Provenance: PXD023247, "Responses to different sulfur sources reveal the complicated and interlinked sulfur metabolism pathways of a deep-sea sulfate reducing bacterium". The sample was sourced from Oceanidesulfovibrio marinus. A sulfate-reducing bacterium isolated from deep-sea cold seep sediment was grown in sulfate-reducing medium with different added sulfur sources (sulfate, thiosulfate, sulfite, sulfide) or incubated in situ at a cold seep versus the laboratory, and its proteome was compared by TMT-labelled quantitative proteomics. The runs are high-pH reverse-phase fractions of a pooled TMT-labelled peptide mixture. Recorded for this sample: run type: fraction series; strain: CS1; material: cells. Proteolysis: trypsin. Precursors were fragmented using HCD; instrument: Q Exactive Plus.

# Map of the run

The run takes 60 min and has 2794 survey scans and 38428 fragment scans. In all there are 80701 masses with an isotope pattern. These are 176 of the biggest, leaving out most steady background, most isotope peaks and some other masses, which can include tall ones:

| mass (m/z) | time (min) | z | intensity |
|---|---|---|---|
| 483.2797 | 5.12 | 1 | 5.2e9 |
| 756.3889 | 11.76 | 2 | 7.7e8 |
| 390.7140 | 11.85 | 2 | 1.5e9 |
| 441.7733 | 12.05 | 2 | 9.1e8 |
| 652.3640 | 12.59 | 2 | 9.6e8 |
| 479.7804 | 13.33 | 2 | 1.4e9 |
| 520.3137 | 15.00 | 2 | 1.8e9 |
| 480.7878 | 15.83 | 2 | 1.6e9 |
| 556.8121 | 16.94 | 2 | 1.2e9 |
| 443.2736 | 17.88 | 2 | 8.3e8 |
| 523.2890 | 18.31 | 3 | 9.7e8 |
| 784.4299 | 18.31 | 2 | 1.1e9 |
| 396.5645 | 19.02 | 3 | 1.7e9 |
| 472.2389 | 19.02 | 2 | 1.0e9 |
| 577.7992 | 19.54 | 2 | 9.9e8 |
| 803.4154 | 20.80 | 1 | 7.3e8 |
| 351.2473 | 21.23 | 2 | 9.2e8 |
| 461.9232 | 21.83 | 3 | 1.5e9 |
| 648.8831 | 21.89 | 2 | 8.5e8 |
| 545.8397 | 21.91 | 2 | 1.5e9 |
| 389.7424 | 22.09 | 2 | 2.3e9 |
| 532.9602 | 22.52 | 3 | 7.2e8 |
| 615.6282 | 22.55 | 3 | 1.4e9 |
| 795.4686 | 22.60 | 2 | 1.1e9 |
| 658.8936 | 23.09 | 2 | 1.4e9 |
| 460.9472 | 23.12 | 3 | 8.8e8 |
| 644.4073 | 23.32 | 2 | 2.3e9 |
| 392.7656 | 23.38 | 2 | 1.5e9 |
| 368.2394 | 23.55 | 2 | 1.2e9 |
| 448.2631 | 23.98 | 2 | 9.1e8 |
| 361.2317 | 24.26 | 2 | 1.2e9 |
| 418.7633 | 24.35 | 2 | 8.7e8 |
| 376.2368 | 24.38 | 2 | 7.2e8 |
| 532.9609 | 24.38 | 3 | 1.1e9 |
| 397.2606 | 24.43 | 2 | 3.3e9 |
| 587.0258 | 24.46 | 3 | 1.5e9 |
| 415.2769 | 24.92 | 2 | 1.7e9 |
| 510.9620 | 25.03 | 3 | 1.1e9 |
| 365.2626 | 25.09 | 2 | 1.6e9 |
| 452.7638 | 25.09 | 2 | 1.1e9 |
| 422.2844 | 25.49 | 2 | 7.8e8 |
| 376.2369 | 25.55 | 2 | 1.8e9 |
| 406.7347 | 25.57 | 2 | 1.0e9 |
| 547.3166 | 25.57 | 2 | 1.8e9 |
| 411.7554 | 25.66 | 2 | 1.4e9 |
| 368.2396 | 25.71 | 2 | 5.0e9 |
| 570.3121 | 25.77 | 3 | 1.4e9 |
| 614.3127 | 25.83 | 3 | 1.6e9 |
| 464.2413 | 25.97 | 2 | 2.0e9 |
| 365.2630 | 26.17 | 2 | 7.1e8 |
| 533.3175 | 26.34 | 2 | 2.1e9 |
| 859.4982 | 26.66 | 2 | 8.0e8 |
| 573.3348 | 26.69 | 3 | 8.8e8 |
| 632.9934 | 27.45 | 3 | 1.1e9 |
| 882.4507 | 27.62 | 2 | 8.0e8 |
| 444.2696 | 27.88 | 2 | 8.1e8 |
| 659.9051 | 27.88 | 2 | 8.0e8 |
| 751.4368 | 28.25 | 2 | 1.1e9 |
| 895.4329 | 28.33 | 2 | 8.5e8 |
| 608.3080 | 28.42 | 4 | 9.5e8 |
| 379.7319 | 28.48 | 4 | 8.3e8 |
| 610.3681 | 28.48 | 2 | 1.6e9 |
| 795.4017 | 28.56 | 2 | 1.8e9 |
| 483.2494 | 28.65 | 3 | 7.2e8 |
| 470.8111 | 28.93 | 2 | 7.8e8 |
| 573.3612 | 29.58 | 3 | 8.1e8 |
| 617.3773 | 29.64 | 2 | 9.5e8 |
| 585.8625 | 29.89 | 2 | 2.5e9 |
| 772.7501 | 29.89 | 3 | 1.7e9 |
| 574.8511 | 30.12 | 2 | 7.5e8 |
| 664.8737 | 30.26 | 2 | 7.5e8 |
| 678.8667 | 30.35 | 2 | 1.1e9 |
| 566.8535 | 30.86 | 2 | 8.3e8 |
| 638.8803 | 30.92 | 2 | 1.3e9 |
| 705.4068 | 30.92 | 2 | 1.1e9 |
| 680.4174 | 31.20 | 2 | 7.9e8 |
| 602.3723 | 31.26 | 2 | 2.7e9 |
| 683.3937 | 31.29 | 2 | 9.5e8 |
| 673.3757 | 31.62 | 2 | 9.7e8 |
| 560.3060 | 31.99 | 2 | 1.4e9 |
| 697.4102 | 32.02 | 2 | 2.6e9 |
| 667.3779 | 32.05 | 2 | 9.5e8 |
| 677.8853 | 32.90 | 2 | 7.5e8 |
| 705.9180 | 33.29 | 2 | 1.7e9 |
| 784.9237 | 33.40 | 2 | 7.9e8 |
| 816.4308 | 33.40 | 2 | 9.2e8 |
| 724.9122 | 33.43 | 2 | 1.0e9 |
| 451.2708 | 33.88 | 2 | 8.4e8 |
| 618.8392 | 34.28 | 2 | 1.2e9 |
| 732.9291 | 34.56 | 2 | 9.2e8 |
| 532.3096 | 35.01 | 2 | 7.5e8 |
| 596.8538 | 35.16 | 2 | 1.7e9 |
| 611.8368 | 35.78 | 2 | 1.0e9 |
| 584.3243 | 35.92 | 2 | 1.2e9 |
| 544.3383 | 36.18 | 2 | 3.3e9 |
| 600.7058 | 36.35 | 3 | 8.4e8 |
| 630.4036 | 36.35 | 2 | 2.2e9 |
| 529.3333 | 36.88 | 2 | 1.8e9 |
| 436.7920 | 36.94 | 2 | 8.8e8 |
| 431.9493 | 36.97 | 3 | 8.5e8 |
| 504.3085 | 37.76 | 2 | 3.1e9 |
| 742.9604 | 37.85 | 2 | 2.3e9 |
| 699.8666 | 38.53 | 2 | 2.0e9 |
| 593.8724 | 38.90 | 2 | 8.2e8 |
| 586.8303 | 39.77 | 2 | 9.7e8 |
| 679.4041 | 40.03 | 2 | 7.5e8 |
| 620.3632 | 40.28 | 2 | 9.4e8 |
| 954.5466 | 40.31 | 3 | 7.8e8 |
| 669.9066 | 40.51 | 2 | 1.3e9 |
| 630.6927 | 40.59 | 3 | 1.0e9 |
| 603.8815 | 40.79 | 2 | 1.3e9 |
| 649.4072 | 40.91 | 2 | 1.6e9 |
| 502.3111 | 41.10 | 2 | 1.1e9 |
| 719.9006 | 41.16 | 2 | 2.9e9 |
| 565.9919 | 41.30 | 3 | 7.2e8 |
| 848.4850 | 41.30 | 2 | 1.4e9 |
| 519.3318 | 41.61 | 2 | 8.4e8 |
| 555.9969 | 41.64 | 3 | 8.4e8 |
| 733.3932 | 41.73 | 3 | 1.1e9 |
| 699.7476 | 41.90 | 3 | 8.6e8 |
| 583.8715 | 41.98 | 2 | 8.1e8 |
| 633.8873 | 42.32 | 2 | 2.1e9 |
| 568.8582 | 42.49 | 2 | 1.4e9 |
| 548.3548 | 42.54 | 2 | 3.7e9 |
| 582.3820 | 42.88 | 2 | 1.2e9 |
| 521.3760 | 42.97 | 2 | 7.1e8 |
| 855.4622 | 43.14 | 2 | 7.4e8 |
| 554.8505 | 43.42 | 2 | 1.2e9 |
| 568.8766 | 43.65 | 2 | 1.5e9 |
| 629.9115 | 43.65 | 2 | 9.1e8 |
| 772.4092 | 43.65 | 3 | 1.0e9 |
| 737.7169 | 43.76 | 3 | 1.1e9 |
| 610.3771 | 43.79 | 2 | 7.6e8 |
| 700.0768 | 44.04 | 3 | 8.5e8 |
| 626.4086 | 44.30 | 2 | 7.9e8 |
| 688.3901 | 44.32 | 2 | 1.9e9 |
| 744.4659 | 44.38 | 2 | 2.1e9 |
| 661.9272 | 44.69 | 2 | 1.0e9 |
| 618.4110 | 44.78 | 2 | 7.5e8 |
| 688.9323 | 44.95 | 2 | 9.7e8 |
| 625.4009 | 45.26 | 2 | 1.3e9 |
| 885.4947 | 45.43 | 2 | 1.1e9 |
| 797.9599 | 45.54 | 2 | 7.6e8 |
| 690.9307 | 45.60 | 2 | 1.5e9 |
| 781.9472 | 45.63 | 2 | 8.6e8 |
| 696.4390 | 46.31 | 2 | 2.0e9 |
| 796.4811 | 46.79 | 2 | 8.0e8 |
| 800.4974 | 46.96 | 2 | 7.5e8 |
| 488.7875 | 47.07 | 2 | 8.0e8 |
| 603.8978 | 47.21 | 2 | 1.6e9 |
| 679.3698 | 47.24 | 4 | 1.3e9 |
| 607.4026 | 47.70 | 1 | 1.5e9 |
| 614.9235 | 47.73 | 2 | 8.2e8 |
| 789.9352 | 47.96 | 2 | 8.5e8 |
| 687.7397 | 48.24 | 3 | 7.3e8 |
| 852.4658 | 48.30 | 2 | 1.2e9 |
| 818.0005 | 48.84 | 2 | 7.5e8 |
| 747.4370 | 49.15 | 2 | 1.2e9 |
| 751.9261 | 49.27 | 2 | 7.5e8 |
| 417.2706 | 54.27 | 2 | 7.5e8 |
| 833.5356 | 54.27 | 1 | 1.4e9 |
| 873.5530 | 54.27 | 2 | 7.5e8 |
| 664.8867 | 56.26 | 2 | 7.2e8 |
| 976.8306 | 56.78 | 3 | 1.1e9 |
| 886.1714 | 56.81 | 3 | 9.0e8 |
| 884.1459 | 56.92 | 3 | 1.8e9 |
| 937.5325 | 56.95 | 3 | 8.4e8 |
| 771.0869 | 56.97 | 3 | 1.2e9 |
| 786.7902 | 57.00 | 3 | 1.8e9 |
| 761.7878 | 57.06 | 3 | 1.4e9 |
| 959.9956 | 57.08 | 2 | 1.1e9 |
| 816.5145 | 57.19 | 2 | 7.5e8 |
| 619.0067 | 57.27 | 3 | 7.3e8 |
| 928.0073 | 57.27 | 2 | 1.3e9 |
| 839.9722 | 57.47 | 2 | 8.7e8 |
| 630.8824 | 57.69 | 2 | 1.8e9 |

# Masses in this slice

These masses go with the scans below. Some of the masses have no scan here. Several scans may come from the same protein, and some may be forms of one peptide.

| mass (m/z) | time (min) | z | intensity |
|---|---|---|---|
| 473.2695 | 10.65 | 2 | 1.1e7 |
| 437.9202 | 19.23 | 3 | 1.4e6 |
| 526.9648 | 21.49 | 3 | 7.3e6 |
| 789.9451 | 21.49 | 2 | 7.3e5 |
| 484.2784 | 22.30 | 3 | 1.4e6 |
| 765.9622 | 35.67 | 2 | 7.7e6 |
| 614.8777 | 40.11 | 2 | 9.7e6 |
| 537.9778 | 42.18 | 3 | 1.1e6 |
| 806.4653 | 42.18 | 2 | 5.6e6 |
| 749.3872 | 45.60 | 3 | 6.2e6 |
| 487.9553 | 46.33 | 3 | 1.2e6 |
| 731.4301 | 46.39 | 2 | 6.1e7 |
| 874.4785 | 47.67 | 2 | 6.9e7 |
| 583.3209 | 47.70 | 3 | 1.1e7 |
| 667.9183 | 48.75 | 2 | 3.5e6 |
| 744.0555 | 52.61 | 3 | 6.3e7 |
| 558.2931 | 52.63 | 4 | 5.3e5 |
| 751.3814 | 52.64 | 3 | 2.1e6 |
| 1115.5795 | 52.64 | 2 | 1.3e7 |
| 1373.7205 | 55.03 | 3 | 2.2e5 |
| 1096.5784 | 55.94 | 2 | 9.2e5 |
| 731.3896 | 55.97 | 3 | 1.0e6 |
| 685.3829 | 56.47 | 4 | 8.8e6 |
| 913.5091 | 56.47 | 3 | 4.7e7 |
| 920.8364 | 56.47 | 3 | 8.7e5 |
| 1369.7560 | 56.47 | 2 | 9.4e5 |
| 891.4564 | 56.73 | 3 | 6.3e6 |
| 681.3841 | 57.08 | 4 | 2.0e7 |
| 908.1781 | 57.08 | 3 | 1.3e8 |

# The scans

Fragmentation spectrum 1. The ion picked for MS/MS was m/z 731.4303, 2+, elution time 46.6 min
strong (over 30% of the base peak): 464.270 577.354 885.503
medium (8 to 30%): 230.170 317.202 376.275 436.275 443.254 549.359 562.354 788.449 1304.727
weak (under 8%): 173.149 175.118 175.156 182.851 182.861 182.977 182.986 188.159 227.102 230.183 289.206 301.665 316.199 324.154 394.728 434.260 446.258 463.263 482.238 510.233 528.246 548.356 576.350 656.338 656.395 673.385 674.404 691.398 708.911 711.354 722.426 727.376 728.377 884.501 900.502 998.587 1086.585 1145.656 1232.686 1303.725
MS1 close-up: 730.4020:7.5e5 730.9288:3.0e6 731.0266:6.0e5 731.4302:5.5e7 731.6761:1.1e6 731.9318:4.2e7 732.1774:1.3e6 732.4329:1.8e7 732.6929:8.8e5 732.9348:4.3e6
First choice: [+229.1629]-SFIPPEWK[+229.1629] [99%]
Protein: L,D-transpeptidase catalytic domain (E8L03_10390, A0ABX6NGZ4)
What each peak is:
y(1)	376.275
y(2)	562.354
y(3)	691.398
y(4)	788.449
y(4) 2+	394.728
y(5)	885.503
y(5) 2+	443.254
y(6)	998.587
y(7)	1145.656
b(1)	317.202
b(2)	464.270
b(3)	577.354
b(4)	674.404
b(6)	900.502
b(7)	1086.585
y(3)-H2O	673.385
b(2)-H2O	446.258
b(4)-H2O	656.395
a(1)	289.206
a(2)	436.275
a(3)	549.359
p-H2O 2+	722.426
int. PE	227.102
int. PPE	324.154
int. PPEW	510.233
tag ion	230.170

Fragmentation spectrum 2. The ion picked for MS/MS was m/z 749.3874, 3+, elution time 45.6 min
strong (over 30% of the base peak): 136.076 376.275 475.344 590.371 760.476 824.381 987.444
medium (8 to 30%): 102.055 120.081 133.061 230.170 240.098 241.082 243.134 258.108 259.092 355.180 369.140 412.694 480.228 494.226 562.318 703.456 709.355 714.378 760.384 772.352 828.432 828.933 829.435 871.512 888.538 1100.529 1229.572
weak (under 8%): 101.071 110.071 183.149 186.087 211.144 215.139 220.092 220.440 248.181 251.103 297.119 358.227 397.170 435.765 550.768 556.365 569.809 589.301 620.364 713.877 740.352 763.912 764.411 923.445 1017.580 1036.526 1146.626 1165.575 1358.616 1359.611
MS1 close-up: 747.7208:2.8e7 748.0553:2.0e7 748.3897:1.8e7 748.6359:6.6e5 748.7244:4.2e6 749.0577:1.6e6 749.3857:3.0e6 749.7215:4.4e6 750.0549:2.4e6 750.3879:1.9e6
First choice: [+229.1629]-QGFM[+15.9949]DYLEEQGLDVK[+229.1629] [99%]
Protein: ABC transporter substrate-binding protein (E8L03_19005, A0ABX6NJW2)
What each peak is:
y(1)	376.275
y(2)	475.344
y(3)	590.371
y(4)	703.456
y(5)	760.476
y(6)	888.538
y(7)	1017.580
y(8)	1146.626
b(1)	358.227
b(3)	562.318
b(4)	709.355
b(5)	824.381
b(6)	987.444
b(7)	1100.529
b(8)	1229.572
b(9)	1358.616
y(6)-NH3	871.512
y(6)-H2O 2+	435.765
b(5)-CH4SO	760.384
b(6)-CH4SO	923.445
b(7)-CH4SO	1036.526
b(8)-CH4SO	1165.575
int. QG	186.087
int. LE-CO	215.139
int. EQ-H2O	240.098
int. EE-H2O	241.082
int. LE	243.134
int. EQ	258.108
int. EE	259.092
immonium Q	101.071
immonium E	102.055
immonium F	120.081
immonium Y	136.076
tag ion	230.170
b(9) M+1	1359.611

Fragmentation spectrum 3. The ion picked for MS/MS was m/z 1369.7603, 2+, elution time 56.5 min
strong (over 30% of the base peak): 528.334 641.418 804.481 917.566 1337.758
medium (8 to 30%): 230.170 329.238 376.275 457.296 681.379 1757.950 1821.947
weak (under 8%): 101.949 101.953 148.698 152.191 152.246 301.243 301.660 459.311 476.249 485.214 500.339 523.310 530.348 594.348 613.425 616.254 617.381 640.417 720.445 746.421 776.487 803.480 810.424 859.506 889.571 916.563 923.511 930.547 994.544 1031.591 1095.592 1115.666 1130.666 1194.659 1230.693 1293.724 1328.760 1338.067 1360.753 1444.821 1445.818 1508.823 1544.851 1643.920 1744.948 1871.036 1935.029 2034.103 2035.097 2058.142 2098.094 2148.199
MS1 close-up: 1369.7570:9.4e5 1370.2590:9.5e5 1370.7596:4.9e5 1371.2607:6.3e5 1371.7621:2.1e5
First choice: [+229.1629]-VQAIYIPTDNTVVTALESAM[+15.9949]K[+229.1629] [99%]
Protein: ABC transporter substrate-binding protein (E8L03_19005, A0ABX6NJW2)
What each peak is:
y(1)	376.275
y(2)	523.310
y(3)	594.348
y(4)	681.379
y(5)	810.424
y(6)	923.511
y(7)	994.544
y(8)	1095.592
y(9)	1194.659
y(10)	1293.724
y(12)	1508.823
y(15)	1821.947
y(16)	1935.029
y(17)	2098.094
b(1)	329.238
b(2)	457.296
b(3)	528.334
b(4)	641.418
b(5)	804.481
b(6)	917.566
b(8)	1115.666
b(9)	1230.693
b(12)	1544.851
b(13)	1643.920
b(17)	2058.142
y(2)-CH4SO	459.311
y(3)-CH4SO	530.348
y(4)-CH4SO	617.381
y(5)-CH4SO	746.421
y(6)-CH4SO	859.506
y(7)-CH4SO	930.547
y(8)-CH4SO	1031.591
y(9)-CH4SO	1130.666
y(12)-CH4SO	1444.821
y(15)-CH4SO	1757.950
y(16)-CH4SO	1871.036
y(17)-CH4SO	2034.103
a(1)	301.243
a(3)	500.339
a(4)	613.425
a(5)	776.487
a(6)	889.571
p-CH4SO 2+	1337.758
p-H2O 2+	1360.753
int. QAIY	476.249
tag ion	230.170
y(12)-CH4SO M+1	1445.818
y(17)-CH4SO M+1	2035.097

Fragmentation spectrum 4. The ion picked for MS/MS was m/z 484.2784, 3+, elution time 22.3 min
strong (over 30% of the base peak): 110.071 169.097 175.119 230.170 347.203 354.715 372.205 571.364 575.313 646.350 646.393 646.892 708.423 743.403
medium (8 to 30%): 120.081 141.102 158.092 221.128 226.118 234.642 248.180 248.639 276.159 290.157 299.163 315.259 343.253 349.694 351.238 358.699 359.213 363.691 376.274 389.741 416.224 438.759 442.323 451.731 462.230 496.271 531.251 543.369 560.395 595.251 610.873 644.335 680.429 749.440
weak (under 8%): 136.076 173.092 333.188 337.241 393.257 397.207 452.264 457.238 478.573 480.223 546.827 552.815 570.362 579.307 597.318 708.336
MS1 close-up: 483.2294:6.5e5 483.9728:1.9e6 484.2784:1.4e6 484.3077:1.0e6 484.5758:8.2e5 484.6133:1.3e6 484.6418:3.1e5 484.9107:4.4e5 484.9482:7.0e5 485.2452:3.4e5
First choice: [+229.1629]-IVEHPALDATR [99%]
Protein: ABC transporter substrate-binding protein (E8L03_19005, A0ABX6NJW2)
What each peak is:
y(1)	175.119
y(3)	347.203
y(4)	462.230
y(5)	575.313
y(6)	646.350
y(7)	743.403
y(7) 2+	372.205
b(1)	343.253
b(2)	442.323
b(3)	571.364
b(4)	708.423
b(4) 2+	354.715
b(6) 2+	438.759
b(8) 2+	552.815
y(1)-NH3	158.092
y(7)-NH3 2+	363.691
a(1)	315.259
a(3)	543.369
a(4)	680.429
int. PA-CO	141.102
int. PA	169.097
int. AT	173.092
int. PALD	397.207
immonium H	110.071
tag ion	230.170

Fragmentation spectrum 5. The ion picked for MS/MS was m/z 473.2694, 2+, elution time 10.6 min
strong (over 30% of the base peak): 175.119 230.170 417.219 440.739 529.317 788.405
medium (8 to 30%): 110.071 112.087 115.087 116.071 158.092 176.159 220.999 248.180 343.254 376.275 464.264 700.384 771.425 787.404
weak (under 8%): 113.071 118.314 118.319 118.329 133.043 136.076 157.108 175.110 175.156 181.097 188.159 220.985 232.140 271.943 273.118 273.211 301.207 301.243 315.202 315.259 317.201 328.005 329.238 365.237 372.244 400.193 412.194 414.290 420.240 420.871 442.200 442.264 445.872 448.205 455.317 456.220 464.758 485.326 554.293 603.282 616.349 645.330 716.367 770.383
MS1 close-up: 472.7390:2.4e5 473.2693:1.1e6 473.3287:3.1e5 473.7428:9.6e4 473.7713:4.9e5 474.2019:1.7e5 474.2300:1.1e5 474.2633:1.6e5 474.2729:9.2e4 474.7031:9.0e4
First choice: [+229.1629]-LADNGAR [85%]
Protein: L,D-transpeptidase catalytic domain (E8L03_10390, A0ABX6NGZ4)
What each peak is:
y(1)	175.119
y(4)	417.219
y(6)	603.282
b(1)	343.254
b(2)	414.290
b(3)	529.317
b(5)	700.384
b(6)	771.425
y(1)-H2O	157.108
y(1)-NH3	158.092
y(4)-NH3	400.193
a(1)	315.259
p-H2O 2+	464.264
p-NH3 2+	464.758
immonium R-NH3	112.087
tag ion	230.170

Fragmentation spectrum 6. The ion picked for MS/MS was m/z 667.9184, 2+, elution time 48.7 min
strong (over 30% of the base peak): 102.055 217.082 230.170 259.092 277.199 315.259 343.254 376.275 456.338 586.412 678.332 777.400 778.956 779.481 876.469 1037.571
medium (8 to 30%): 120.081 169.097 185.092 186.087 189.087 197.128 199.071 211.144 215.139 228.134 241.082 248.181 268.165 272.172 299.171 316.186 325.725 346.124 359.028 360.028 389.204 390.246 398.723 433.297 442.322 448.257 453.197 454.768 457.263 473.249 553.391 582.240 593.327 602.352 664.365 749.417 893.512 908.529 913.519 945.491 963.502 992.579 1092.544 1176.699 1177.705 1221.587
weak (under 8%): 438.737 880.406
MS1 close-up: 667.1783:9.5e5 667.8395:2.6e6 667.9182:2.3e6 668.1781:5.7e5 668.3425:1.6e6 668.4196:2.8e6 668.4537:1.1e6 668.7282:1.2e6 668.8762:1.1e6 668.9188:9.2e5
First choice: [+229.1629]-IVC[+57.0215]FPIK[+229.1629] [95%]
Protein: Selenide, water dikinase (selD, A0A6P1ZGE6)
What each peak is:
y(1)	376.275
y(3)	586.412
y(5)	893.512
y(6)	992.579
b(1)	343.254
b(2)	442.322
b(3)	602.352
b(4)	749.417
a(1)	315.259
immonium F	120.081
tag ion	230.170

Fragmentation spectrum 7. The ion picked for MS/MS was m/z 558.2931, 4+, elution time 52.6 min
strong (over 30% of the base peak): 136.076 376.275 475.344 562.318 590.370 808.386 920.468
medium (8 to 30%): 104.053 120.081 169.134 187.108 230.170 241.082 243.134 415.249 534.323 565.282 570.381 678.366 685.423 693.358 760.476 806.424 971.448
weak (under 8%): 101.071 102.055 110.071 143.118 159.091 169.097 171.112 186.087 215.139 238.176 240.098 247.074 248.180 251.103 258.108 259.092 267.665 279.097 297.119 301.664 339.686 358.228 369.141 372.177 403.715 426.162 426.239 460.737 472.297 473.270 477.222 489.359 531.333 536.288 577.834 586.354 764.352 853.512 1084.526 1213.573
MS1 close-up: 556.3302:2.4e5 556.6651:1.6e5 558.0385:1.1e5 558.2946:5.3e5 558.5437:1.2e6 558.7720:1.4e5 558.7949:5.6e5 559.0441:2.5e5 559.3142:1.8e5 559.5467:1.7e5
Against scan 2, this peptide measures about 16.00 Da lighter. Shared peaks include scan 2's b(1), b(3), y(1), y(2), y(3) and y(5). Moved by the same mass: that scan's b(4) to 693.358, b(5) to 808.386, b(6) to 971.448, b(7) to 1084.526, b(8) to 1213.573.
First choice: [+229.1629]-QGFMDYLEEQGLDVK[+229.1629] [99%]
Protein: ABC transporter substrate-binding protein (E8L03_19005, A0ABX6NJW2)
What each peak is:
y(1)	376.275
y(2)	475.344
y(2) 2+	238.176
y(3)	590.370
y(5)	760.476
b(1)	358.228
b(2)	415.249
b(3)	562.318
b(4)	693.358
b(5)	808.386
b(6)	971.448
b(7)	1084.526
b(8)	1213.573
a(3)	534.323
int. GL-CO	143.118
int. GL	171.112
int. QG	186.087
int. LE-CO	215.139
int. EQ-H2O	240.098
int. EE-H2O	241.082
int. LE	243.134
int. MD	247.074
int. DY-CO	251.103
int. EQ	258.108
int. EE	259.092
int. DY	279.097
int. LEE	372.177
immonium Q	101.071
immonium E	102.055
immonium M	104.053
immonium F	120.081
immonium Y	136.076
tag ion	230.170

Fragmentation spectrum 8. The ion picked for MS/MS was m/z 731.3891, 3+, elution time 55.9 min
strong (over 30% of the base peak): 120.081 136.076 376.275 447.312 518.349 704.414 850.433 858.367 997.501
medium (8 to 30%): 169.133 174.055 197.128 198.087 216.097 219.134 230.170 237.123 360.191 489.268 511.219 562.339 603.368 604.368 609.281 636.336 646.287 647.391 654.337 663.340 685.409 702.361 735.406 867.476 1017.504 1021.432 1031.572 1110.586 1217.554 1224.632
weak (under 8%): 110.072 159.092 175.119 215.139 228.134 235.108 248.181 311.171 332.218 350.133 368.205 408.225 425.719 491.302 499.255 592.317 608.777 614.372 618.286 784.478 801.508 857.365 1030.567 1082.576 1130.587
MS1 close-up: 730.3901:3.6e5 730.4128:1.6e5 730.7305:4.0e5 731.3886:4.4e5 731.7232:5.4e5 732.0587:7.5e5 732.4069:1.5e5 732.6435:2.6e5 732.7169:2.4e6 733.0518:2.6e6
First choice: [+229.1629]-MQFVDFLNTYGEAAK[+229.1629] [99%]
Protein: Permease (E8L03_05935, A0ABX6ND19)
What each peak is:
y(1)	376.275
y(2)	447.312
y(3)	518.349
y(4)	647.391
y(5)	704.414
y(6)	867.476
y(8)	1082.576
b(2)	489.268
b(3)	636.336
b(4)	735.406
b(5)	850.433
b(6)	997.501
b(7)	1110.586
b(8)	1224.632
int. NT-H2O	198.087
int. NT	216.097
int. LN	228.134
int. YGE	350.133
immonium F	120.081
immonium Y	136.076
tag ion	230.170

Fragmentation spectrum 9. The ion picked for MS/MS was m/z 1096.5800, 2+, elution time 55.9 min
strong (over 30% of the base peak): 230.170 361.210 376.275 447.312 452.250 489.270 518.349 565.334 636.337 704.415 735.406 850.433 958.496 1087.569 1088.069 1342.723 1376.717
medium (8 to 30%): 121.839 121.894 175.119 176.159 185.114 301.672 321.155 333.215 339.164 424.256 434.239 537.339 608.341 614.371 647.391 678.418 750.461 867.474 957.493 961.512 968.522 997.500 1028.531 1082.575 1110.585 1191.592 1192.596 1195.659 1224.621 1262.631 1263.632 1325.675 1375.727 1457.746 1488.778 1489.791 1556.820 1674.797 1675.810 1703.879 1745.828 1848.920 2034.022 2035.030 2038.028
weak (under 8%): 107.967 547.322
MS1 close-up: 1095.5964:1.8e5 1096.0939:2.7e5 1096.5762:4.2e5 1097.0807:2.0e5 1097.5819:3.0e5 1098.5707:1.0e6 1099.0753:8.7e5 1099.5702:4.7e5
Same neutral mass as scan 8, in a different charge state and at about the same time. Shared peaks include that scan's b(8), y(1), y(2), y(3), y(4), y(5), y(6) and y(8).
First choice: [+229.1629]-MQFVDFLNTYGEAAK[+229.1629] [99%]
Protein: Permease (E8L03_05935, A0ABX6ND19)
What each peak is:
y(1)	376.275
y(2)	447.312
y(3)	518.349
y(4)	647.391
y(5)	704.415
y(6)	867.474
y(7)	968.522
y(8)	1082.575
y(9)	1195.659
y(10)	1342.723
y(11)	1457.746
y(12)	1556.820
y(13)	1703.879
b(1)	361.210
b(2)	489.270
b(3)	636.337
b(4)	735.406
b(5)	850.433
b(6)	997.500
b(7)	1110.585
b(8)	1224.621
b(9)	1325.675
b(12)	1674.797
b(13)	1745.828
a(1)	333.215
a(3)	608.341
p-H2O 2+	1087.569
p-NH3 2+	1088.069
tag ion	230.170
b(12) M+1	1675.810

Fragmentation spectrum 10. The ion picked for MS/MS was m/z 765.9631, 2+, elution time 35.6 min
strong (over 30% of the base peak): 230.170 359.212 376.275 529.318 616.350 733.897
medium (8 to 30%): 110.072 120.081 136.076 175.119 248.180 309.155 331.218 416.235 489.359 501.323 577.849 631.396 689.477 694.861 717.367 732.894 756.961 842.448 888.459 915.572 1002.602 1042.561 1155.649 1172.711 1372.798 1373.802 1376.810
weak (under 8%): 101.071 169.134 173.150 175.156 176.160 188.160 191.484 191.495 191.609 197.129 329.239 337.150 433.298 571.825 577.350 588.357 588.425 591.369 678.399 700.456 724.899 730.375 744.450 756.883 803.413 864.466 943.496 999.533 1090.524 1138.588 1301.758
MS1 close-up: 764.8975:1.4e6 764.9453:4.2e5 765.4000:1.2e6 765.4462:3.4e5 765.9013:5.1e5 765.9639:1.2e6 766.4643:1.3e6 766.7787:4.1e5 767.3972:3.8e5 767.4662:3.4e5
First choice: [+229.1629]-EGISPETVIK[+229.1629] [99%]
Protein: UDP-N-acetylglucosamine 2-epimerase (Non-hydrolyzing) (DQK91_07675, A0A6P1ZL35)
What each peak is:
y(1)	376.275
y(2)	489.359
y(3)	588.425
y(4)	689.477
y(6)	915.572
y(7)	1002.602
y(9)	1172.711
b(1)	359.212
b(2)	416.235
b(3)	529.318
b(4)	616.350
b(6)	842.448
b(7)	943.496
b(8)	1042.561
b(9)	1155.649
y(9)-H2O 2+	577.849
a(1)	331.218
a(3)	501.323
a(4)	588.357
p-H2O 2+	756.961
tag ion	230.170

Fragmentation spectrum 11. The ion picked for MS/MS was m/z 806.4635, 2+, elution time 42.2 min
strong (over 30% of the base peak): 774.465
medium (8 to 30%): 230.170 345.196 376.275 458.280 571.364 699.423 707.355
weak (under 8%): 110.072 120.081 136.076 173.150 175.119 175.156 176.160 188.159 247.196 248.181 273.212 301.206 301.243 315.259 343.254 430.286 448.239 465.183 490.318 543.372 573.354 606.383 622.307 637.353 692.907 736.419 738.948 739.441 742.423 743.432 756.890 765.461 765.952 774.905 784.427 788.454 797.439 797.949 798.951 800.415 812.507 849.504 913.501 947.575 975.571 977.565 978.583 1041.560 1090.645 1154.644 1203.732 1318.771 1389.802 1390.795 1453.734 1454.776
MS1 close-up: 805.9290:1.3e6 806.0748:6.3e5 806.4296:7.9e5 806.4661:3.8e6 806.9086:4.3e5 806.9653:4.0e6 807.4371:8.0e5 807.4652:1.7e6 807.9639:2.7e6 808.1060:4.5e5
First choice: [+229.1629]-DIIQLYM[+15.9949]NK[+229.1629] [99%]
Protein: L,D-transpeptidase catalytic domain (E8L03_10390, A0ABX6NGZ4)
What each peak is:
y(1)	376.275
y(2)	490.318
y(3)	637.353
y(4)	800.415
y(5)	913.501
y(6)	1041.560
y(7)	1154.644
b(1)	345.196
b(2)	458.280
b(3)	571.364
b(4)	699.423
b(5)	812.507
b(6)	975.571
y(3)-CH4SO	573.354
y(4)-CH4SO	736.419
y(5)-CH4SO	849.504
y(6)-CH4SO	977.565
y(7)-CH4SO	1090.645
y(8)-CH4SO	1203.732
a(2)	430.286
a(3)	543.372
a(6)	947.575
p-CH4SO 2+	774.465
p-NH3 2+	797.949
immonium Y	136.076
tag ion	230.170

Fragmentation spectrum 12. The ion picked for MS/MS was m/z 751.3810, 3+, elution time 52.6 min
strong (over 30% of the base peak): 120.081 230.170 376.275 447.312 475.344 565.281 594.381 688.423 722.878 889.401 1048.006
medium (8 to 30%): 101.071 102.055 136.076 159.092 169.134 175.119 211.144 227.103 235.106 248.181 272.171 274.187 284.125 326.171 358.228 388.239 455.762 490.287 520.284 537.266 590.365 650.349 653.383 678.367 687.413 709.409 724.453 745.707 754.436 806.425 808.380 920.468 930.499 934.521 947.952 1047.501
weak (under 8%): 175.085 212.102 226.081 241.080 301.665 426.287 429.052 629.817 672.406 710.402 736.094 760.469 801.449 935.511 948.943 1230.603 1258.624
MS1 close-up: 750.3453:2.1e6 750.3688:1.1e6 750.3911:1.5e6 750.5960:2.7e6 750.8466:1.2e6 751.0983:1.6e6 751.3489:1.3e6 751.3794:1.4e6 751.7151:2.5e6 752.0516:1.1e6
Compared with scan 7, this peptide measures about 21.98 Da heavier. Shared peaks include that scan's b(1), b(5), y(1), y(2), y(3) and y(5).
First choice: [+229.1629]-QGFMDYLEEQGLDVK[+229.1629] and a sodium ion in place of a proton (+21.982 Da), position not fixed by the fragments [90%]
Protein: ABC transporter substrate-binding protein (E8L03_19005, A0ABX6NJW2)
What each peak is:
y(1)	376.275
y(2)	475.344
y(3)	590.365
y(5)	760.469
y(7) 2+	520.284
y(10) 2+	722.878
y(14) 2+	947.952
b(1)	358.228
b(5)	808.380
p-NH3 3+	745.707
immonium Q	101.071
immonium E	102.055
immonium F	120.081
immonium Y	136.076
tag ion	230.170

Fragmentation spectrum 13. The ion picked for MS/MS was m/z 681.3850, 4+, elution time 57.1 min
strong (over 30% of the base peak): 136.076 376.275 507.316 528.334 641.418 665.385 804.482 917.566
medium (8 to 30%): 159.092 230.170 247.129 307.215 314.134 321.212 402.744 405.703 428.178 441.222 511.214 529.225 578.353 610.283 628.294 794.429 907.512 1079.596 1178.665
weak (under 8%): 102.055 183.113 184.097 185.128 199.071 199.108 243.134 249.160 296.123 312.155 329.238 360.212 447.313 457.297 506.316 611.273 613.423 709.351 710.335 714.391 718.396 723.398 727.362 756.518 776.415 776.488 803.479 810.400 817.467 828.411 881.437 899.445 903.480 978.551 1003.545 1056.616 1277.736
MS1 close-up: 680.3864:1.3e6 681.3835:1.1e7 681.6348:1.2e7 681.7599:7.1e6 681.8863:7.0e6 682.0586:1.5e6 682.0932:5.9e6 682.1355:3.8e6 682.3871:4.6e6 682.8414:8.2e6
Relative to scan 3, this peptide measures about 16.00 Da lighter. The peaks in common include scan 3's b(1), b(2), b(3), b(4), b(5), b(6) and y(1). Moved by the same mass: that scan's y(2) to 507.316, y(3) to 578.353, y(4) to 665.385, y(5) to 794.429, y(6) to 907.512.
First choice: [+229.1629]-VQAIYIPTDNTVVTALESAMK[+229.1629] [99%]
Protein: ABC transporter substrate-binding protein (E8L03_19005, A0ABX6NJW2)
What each peak is:
y(1)	376.275
y(2)	507.316
y(3)	578.353
y(4)	665.385
y(5)	794.429
y(6)	907.512
y(7)	978.551
y(8)	1079.596
y(9)	1178.665
y(10)	1277.736
y(15) 2+	903.480
b(1)	329.238
b(2)	457.297
b(3)	528.334
b(4)	641.418
b(5)	804.482
b(6)	917.566
y(5)-H2O	776.415
a(4)	613.423
a(5)	776.488
int. AI	185.128
int. PT	199.108
int. LE	243.134
int. PTD-H2O	296.123
int. PTD	314.134
int. PTDN	428.178
int. PTDNT	529.225
int. PTDNTV	628.294
immonium E	102.055
immonium Y	136.076
tag ion	230.170

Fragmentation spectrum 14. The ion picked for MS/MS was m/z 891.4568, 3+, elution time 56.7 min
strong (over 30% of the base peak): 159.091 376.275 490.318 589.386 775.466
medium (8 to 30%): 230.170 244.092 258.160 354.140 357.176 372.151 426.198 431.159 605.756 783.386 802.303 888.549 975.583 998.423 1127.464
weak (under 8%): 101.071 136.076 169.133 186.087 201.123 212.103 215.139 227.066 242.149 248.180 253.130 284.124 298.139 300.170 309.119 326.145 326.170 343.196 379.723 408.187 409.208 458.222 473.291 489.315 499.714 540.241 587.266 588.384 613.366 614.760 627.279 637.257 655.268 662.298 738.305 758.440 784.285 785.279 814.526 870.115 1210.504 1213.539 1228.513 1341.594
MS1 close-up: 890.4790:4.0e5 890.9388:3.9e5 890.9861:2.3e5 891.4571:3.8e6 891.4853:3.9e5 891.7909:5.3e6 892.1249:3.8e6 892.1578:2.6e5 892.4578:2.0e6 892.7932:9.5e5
First choice: EGANPADM[+15.9949]PVETLQDLSLWVNK[+229.1629] [99%]
Protein: ABC transporter substrate-binding protein (E8L03_19005, A0ABX6NJW2)
What each peak is:
y(1)	376.275
y(2)	490.318
y(3)	589.386
y(4)	775.466
y(5)	888.549
y(6)	975.583
b(4)	372.151
b(6)	540.241
b(7)	655.268
b(8)	802.303
b(10)	998.423
b(11)	1127.464
b(12)	1228.513
b(13)	1341.594
y(2)-NH3	473.291
y(4)-NH3	758.440
y(4)-NH3 2+	379.723
b(4)-H2O	354.140
b(7)-H2O	637.257
b(8)-CH4SO	738.305
b(8)-H2O	784.285
b(8)-NH3	785.279
b(12)-H2O	1210.504
p-CH4SO 3+	870.115
int. AN	186.087
int. LS	201.123
int. NP	212.103
int. TL	215.139
int. LQ	242.149
int. QD	244.092
int. PAD	284.124
int. LW	300.170
int. PVE	326.170
int. TLQ	343.196
int. LQD	357.176
int. PADM[+15.9949]	431.159
int. TLQD	458.222
int. PADM[+15.9949]PV	627.279
immonium Q	101.071
immonium W	159.091
tag ion	230.170

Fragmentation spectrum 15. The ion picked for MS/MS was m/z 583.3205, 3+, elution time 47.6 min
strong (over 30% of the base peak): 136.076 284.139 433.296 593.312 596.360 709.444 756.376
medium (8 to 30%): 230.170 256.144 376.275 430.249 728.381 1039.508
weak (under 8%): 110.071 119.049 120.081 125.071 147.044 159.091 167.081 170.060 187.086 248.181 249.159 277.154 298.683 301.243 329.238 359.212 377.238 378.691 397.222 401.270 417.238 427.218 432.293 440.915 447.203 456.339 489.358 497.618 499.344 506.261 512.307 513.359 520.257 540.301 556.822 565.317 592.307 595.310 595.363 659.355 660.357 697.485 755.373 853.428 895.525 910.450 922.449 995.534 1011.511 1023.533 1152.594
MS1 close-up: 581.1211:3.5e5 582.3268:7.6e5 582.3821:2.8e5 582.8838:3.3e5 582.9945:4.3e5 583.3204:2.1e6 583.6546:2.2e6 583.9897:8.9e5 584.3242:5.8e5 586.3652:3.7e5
First choice: [+229.1629]-EAYYPWLYGK[+229.1629] [99%]
Protein: L,D-transpeptidase catalytic domain (E8L03_10390, A0ABX6NGZ4)
What each peak is:
y(1)	376.275
y(2)	433.296
y(3)	596.360
y(3) 2+	298.683
y(4)	709.444
y(5)	895.525
b(1)	359.212
b(2)	430.249
b(3)	593.312
b(4)	756.376
b(5)	853.428
b(6)	1039.508
b(7)	1152.594
a(3)	565.317
a(4)	728.381
a(6)	1011.511
int. LY-CO	249.159
int. PW-CO	256.144
int. LY	277.154
int. PW	284.139
int. PWL	397.222
int. YPW	447.203
int. WLYG	520.257
immonium Y	136.076
immonium W	159.091
tag ion	230.170

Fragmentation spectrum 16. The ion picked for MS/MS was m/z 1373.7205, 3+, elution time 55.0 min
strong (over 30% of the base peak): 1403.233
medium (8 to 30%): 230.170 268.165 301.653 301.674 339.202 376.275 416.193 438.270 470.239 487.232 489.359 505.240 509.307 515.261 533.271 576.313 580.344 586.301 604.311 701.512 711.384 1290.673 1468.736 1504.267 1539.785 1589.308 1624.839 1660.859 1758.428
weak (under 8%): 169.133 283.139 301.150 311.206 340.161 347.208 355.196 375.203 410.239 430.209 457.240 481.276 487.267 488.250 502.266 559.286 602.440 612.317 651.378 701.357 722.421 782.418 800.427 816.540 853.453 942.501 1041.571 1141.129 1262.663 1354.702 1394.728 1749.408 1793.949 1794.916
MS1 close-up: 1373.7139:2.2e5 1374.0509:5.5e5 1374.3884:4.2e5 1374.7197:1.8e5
First choice: FGVSAAAPVAAVAAMPGAGGGEAAAEEEEK[+229.1629]TEFDVILK[+229.1629] [90%]
Protein: Large ribosomal subunit protein bL12 (rplL, A0A6P1ZGX8)
What each peak is:
y(1)	376.275
y(2)	489.359
y(3)	602.440
y(4)	701.512
y(5)	816.540
y(20) 2+	1290.673
y(22) 2+	1354.702
y(23) 2+	1403.233
y(25) 2+	1504.267
y(27) 2+	1589.308
y(28) 2+	1624.839
y(31) 2+	1758.428
y(32) 2+	1793.949
b(6)	533.271
b(7)	604.311
b(8)	701.357
b(9)	800.427
b(11)	942.501
b(12)	1041.571
b(18)	1539.785
y(23)-NH3 2+	1394.728
y(31)-H2O 2+	1749.408
b(6)-H2O	515.261
b(7)-H2O	586.301
b(9)-H2O	782.418
b(10)-H2O	853.453
a(7)	576.313
int. APV	268.165
int. PGAG	283.139
int. SAAA	301.150
int. AAPV	339.202
int. PGAGG	340.161
int. PVAAV	438.270
int. PVAAVA	509.307
tag ion	230.170

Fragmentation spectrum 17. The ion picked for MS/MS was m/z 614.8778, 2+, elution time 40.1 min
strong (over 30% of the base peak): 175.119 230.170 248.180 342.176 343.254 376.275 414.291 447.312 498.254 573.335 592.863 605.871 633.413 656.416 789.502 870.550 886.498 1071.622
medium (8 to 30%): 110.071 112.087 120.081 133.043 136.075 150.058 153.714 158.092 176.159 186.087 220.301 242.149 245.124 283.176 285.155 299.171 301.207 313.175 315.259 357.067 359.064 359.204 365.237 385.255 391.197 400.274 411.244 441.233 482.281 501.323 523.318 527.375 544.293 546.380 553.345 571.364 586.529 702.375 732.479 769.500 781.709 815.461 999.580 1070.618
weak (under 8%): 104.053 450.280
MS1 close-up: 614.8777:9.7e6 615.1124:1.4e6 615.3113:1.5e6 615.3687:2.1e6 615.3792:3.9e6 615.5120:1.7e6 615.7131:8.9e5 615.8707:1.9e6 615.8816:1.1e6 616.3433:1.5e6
First choice: [+229.1629]-LALELTPSR [99%]
Protein: AsmA-like C-terminal domain-containing protein (E8L03_19735, A0ABX6NLC6)
What each peak is:
y(1)	175.119
y(3)	359.204
y(5)	573.335
y(6)	702.375
y(7)	815.461
y(8)	886.498
b(1)	343.254
b(2)	414.291
b(3)	527.375
b(4)	656.416
b(5)	769.500
b(6)	870.550
y(1)-NH3	158.092
y(2)-NH3	245.124
y(3)-NH3	342.176
a(1)	315.259
p-H2O 2+	605.871
int. ELTP	441.233
immonium R-NH3	112.087
tag ion	230.170

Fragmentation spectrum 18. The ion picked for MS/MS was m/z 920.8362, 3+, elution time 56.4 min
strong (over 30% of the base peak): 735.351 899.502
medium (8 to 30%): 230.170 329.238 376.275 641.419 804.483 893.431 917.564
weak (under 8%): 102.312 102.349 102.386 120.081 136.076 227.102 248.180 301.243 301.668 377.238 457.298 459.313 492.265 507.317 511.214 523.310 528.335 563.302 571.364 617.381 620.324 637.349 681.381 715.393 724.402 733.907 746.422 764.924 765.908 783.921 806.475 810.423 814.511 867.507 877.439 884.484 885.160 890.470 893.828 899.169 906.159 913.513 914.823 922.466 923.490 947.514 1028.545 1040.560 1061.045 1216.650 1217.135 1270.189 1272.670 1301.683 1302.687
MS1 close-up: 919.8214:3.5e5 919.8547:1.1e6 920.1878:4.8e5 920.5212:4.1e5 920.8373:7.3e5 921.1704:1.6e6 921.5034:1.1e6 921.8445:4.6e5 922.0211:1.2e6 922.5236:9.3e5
First choice: no peptide assigned

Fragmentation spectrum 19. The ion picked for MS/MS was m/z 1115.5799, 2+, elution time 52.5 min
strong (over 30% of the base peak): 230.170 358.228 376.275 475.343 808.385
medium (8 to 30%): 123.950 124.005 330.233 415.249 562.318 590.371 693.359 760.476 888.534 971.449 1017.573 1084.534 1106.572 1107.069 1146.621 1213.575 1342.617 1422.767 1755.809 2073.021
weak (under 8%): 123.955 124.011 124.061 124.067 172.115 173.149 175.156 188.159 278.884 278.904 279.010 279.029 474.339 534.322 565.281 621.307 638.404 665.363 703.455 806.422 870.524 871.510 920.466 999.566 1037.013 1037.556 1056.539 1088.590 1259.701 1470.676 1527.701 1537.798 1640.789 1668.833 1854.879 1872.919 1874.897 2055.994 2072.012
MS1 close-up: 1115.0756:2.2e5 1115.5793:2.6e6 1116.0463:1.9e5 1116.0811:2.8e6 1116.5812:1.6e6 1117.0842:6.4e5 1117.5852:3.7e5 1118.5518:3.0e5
The same neutral mass as scan 7, in a different charge state and at about the same time. The peaks in common include scan 7's b(5), b(6), b(7), b(8), y(1), y(2), y(3) and y(5).
First choice: [+229.1629]-QGFMDYLEEQGLDVK[+229.1629] [99%]
Protein: ABC transporter substrate-binding protein (E8L03_19005, A0ABX6NJW2)
What each peak is:
y(1)	376.275
y(2)	475.343
y(3)	590.371
y(4)	703.455
y(5)	760.476
y(6)	888.534
y(7)	1017.573
y(8)	1146.621
y(9)	1259.701
y(10)	1422.767
y(11)	1537.798
y(12)	1668.833
y(14)	1872.919
b(1)	358.228
b(2)	415.249
b(3)	562.318
b(4)	693.359
b(5)	808.385
b(6)	971.449
b(7)	1084.534
b(8)	1213.575
b(9)	1342.617
b(10)	1470.676
b(11)	1527.701
b(12)	1640.789
b(13)	1755.809
b(14)	1854.879
y(6)-H2O	870.524
y(6)-NH3	871.510
y(7)-H2O	999.566
a(1)	330.233
a(3)	534.322
a(4)	665.363
a(7)	1056.539
p-H2O 2+	1106.572
p-NH3 2+	1107.069
tag ion	230.170

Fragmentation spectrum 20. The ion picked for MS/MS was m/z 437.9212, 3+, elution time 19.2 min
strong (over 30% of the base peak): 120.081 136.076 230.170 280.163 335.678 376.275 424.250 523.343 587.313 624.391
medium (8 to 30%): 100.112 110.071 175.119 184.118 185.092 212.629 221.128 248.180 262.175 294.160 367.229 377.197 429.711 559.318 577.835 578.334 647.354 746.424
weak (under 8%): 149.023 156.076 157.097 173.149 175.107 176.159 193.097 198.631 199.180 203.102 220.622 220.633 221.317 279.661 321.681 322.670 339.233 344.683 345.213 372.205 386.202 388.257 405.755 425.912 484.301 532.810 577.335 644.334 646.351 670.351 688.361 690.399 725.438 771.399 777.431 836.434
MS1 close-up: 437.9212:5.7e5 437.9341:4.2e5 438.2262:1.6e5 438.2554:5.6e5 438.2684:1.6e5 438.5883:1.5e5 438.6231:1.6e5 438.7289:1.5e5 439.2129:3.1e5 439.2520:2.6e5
First choice: [+229.1629]-HGYTTFK[+229.1629] [99%]
Protein: Adenine DNA glycosylase (mutY, A0ABX6NHL4)
What each peak is:
y(1)	376.275
y(2)	523.343
y(2) 2+	262.175
y(3)	624.391
y(4)	725.438
b(1)	367.229
b(1) 2+	184.118
b(2)	424.250
b(2) 2+	212.629
b(3)	587.313
b(3) 2+	294.160
b(4)	688.361
b(4) 2+	344.683
b(4)-H2O	670.351
b(4)-H2O 2+	335.678
b(5)-H2O	771.399
b(5)-H2O 2+	386.202
a(1)	339.233
a(3)	559.318
int. TT-CO	175.107
int. TT-H2O	185.092
int. TT	203.102
immonium H	110.071
immonium F	120.081
immonium Y	136.076
tag ion	230.170

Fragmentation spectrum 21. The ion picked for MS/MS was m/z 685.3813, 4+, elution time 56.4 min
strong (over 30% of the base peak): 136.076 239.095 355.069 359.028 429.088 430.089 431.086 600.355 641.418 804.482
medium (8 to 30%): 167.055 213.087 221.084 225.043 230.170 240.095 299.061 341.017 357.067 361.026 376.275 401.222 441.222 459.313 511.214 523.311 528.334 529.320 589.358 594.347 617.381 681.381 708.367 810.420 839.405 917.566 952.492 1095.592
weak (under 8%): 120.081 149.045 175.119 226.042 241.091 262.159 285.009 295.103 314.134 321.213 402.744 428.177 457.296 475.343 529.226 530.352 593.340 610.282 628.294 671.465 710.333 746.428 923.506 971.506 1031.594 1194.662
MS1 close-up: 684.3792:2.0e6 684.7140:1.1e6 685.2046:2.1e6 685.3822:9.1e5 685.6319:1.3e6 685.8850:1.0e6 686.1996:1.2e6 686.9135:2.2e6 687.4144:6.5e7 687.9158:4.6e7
Same neutral mass as scan 3, in a different charge state and at about the same time. Recurring here: scan 3's y(1), y(2), y(3), y(4), y(5), y(6), y(8) and y(9).
First choice: [+229.1629]-VQAIYIPTDNTVVTALESAM[+15.9949]K[+229.1629] [99%]
Protein: ABC transporter substrate-binding protein (E8L03_19005, A0ABX6NJW2)
What each peak is:
y(1)	376.275
y(2)	523.311
y(2) 2+	262.159
y(3)	594.347
y(4)	681.381
y(5)	810.420
y(6)	923.506
y(8)	1095.592
y(9)	1194.662
b(2)	457.296
b(3)	528.334
b(4)	641.418
b(5)	804.482
b(6)	917.566
y(2)-CH4SO	459.313
y(3)-CH4SO	530.352
y(4)-CH4SO	617.381
y(5)-CH4SO	746.428
y(8)-CH4SO	1031.594
int. PTD	314.134
int. PTDN	428.177
int. PTDNT	529.226
int. PTDNTV	628.294
immonium Y	136.076
tag ion	230.170

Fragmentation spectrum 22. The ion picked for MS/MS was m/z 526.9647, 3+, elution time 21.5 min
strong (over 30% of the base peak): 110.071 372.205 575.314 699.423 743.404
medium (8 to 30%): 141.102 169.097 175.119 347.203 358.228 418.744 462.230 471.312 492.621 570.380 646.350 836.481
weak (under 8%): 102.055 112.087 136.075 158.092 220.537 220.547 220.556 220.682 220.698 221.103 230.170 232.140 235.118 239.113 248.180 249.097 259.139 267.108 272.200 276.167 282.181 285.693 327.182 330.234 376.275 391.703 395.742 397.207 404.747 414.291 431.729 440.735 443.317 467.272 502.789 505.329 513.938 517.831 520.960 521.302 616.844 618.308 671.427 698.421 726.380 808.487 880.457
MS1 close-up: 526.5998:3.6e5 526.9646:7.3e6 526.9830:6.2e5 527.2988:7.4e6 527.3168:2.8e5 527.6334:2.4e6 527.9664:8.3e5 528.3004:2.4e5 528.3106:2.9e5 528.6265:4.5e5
Compared with scan 4, the neutral mass is about 128.06 Da heavier. The peaks in common include scan 4's y(1), y(3), y(4), y(5), y(6), y(7) and y(7) 2+. Moved by the same mass, divided by the ion's charge: that scan's b(1) to 471.312 (b(2) here), b(2) to 570.380 (b(3) here), b(3) to 699.423 (b(4) here), b(4) to 836.481 (b(5) here), b(4) 2+ to 418.744 (b(5) 2+ here).
First choice: [+229.1629]-QIVEHPALDATR [99%]
Protein: ABC transporter substrate-binding protein (E8L03_19005, A0ABX6NJW2)
What each peak is:
y(1)	175.119
y(2)	276.167
y(3)	347.203
y(4)	462.230
y(5)	575.314
y(6)	646.350
y(7)	743.404
y(7) 2+	372.205
y(8)	880.457
y(8) 2+	440.735
b(1)	358.228
b(2)	471.312
b(3)	570.380
b(4)	699.423
b(5)	836.481
b(5) 2+	418.744
b(6) 2+	467.272
b(7) 2+	502.789
b(9) 2+	616.844
y(1)-NH3	158.092
y(2)-NH3	259.139
y(7)-NH3	726.380
y(8)-H2O 2+	431.729
a(1)	330.234
a(2)	443.317
a(4)	671.427
a(5)	808.487
p-H2O 3+	520.960
int. PA-CO	141.102
int. PA	169.097
int. HP	235.118
int. EH-CO	239.113
int. EH-H2O	249.097
int. EH	267.108
int. PAL	282.181
int. PALD	397.207
immonium E	102.055
immonium H	110.071
immonium R-NH3	112.087
tag ion	230.170

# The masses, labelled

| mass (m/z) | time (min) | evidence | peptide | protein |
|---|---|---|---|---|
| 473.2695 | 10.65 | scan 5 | [+229.1629]-LADNGAR | L,D-transpeptidase catalytic domain (A0ABX6NGZ4) |
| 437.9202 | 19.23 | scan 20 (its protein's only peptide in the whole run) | [+229.1629]-HGYTTFK[+229.1629] | mutY (rests on one peptide) |
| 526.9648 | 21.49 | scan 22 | [+229.1629]-QIVEHPALDATR | ABC transporter substrate-binding protein (A0ABX6NJW2) |
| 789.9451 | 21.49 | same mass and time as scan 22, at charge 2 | [+229.1629]-QIVEHPALDATR | ABC transporter substrate-binding protein (A0ABX6NJW2) |
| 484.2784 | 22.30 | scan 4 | [+229.1629]-IVEHPALDATR | ABC transporter substrate-binding protein (A0ABX6NJW2) |
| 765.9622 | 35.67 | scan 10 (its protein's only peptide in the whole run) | [+229.1629]-EGISPETVIK[+229.1629] | UDP-N-acetylglucosamine 2-epimerase (Non-hydrolyzing) (A0A6P1ZL35) (rests on one peptide) |
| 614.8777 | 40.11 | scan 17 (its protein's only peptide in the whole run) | [+229.1629]-LALELTPSR | AsmA-like C-terminal domain-containing protein (A0ABX6NLC6) (rests on one peptide) |
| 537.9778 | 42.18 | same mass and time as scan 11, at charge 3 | [+229.1629]-DIIQLYM[+15.9949]NK[+229.1629] | L,D-transpeptidase catalytic domain (A0ABX6NGZ4) |
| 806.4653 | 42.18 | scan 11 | [+229.1629]-DIIQLYM[+15.9949]NK[+229.1629] | L,D-transpeptidase catalytic domain (A0ABX6NGZ4) |
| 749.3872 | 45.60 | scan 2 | [+229.1629]-QGFM[+15.9949]DYLEEQGLDVK[+229.1629] | ABC transporter substrate-binding protein (A0ABX6NJW2) |
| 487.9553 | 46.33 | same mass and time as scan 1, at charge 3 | [+229.1629]-SFIPPEWK[+229.1629] | L,D-transpeptidase catalytic domain (A0ABX6NGZ4) |
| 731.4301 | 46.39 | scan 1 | [+229.1629]-SFIPPEWK[+229.1629] | L,D-transpeptidase catalytic domain (A0ABX6NGZ4) |
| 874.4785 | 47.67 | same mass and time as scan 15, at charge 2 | [+229.1629]-EAYYPWLYGK[+229.1629] | L,D-transpeptidase catalytic domain (A0ABX6NGZ4) |
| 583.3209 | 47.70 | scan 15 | [+229.1629]-EAYYPWLYGK[+229.1629] | L,D-transpeptidase catalytic domain (A0ABX6NGZ4) |
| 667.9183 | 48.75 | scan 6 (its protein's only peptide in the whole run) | [+229.1629]-IVC[+57.0215]FPIK[+229.1629] | selD (rests on one peptide) |
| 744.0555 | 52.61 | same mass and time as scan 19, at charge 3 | [+229.1629]-QGFMDYLEEQGLDVK[+229.1629] | ABC transporter substrate-binding protein (A0ABX6NJW2) |
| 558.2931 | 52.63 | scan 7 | [+229.1629]-QGFMDYLEEQGLDVK[+229.1629] | ABC transporter substrate-binding protein (A0ABX6NJW2) |
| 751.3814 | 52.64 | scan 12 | [+229.1629]-QGFMDYLEEQGLDVK[+229.1629] with a sodium ion in place of a proton (+21.982 Da) (unlocalised) | ABC transporter substrate-binding protein (A0ABX6NJW2) |
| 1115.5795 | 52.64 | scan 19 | [+229.1629]-QGFMDYLEEQGLDVK[+229.1629] | ABC transporter substrate-binding protein (A0ABX6NJW2) |
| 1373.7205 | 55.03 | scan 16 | FGVSAAAPVAAVAAMPGAGGGEAAAEEEEK[+229.1629]TEFDVILK[+229.1629] | rplL |
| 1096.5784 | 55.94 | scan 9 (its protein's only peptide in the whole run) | [+229.1629]-MQFVDFLNTYGEAAK[+229.1629] | Permease (A0ABX6ND19) (rests on one peptide) |
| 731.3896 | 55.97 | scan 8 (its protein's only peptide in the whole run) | [+229.1629]-MQFVDFLNTYGEAAK[+229.1629] | Permease (A0ABX6ND19) (rests on one peptide) |
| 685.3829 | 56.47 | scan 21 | [+229.1629]-VQAIYIPTDNTVVTALESAM[+15.9949]K[+229.1629] | ABC transporter substrate-binding protein (A0ABX6NJW2) |
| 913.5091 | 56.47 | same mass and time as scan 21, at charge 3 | [+229.1629]-VQAIYIPTDNTVVTALESAM[+15.9949]K[+229.1629] | ABC transporter substrate-binding protein (A0ABX6NJW2) |
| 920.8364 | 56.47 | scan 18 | unassigned | - |
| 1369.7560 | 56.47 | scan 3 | [+229.1629]-VQAIYIPTDNTVVTALESAM[+15.9949]K[+229.1629] | ABC transporter substrate-binding protein (A0ABX6NJW2) |
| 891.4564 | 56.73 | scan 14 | EGANPADM[+15.9949]PVETLQDLSLWVNK[+229.1629] | ABC transporter substrate-binding protein (A0ABX6NJW2) |
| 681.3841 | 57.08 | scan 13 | [+229.1629]-VQAIYIPTDNTVVTALESAMK[+229.1629] | ABC transporter substrate-binding protein (A0ABX6NJW2) |
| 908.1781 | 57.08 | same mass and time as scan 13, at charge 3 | [+229.1629]-VQAIYIPTDNTVVTALESAMK[+229.1629] | ABC transporter substrate-binding protein (A0ABX6NJW2) |

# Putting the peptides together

- Scans 1, 5, 11 and 15: 4 peptides of L,D-transpeptidase catalytic domain (E8L03_10390, A0ABX6NGZ4). These scans cover residues 132-140, 149-155, 363-370 and 471-480 of its 567 residues.
- Scans 2, 3, 4, 7, 12, 13, 14, 19, 21 and 22: 5 peptides of ABC transporter substrate-binding protein (E8L03_19005, A0ABX6NJW2). These scans cover residues 31-57, 206-226 and 272-293 of its 316 residues.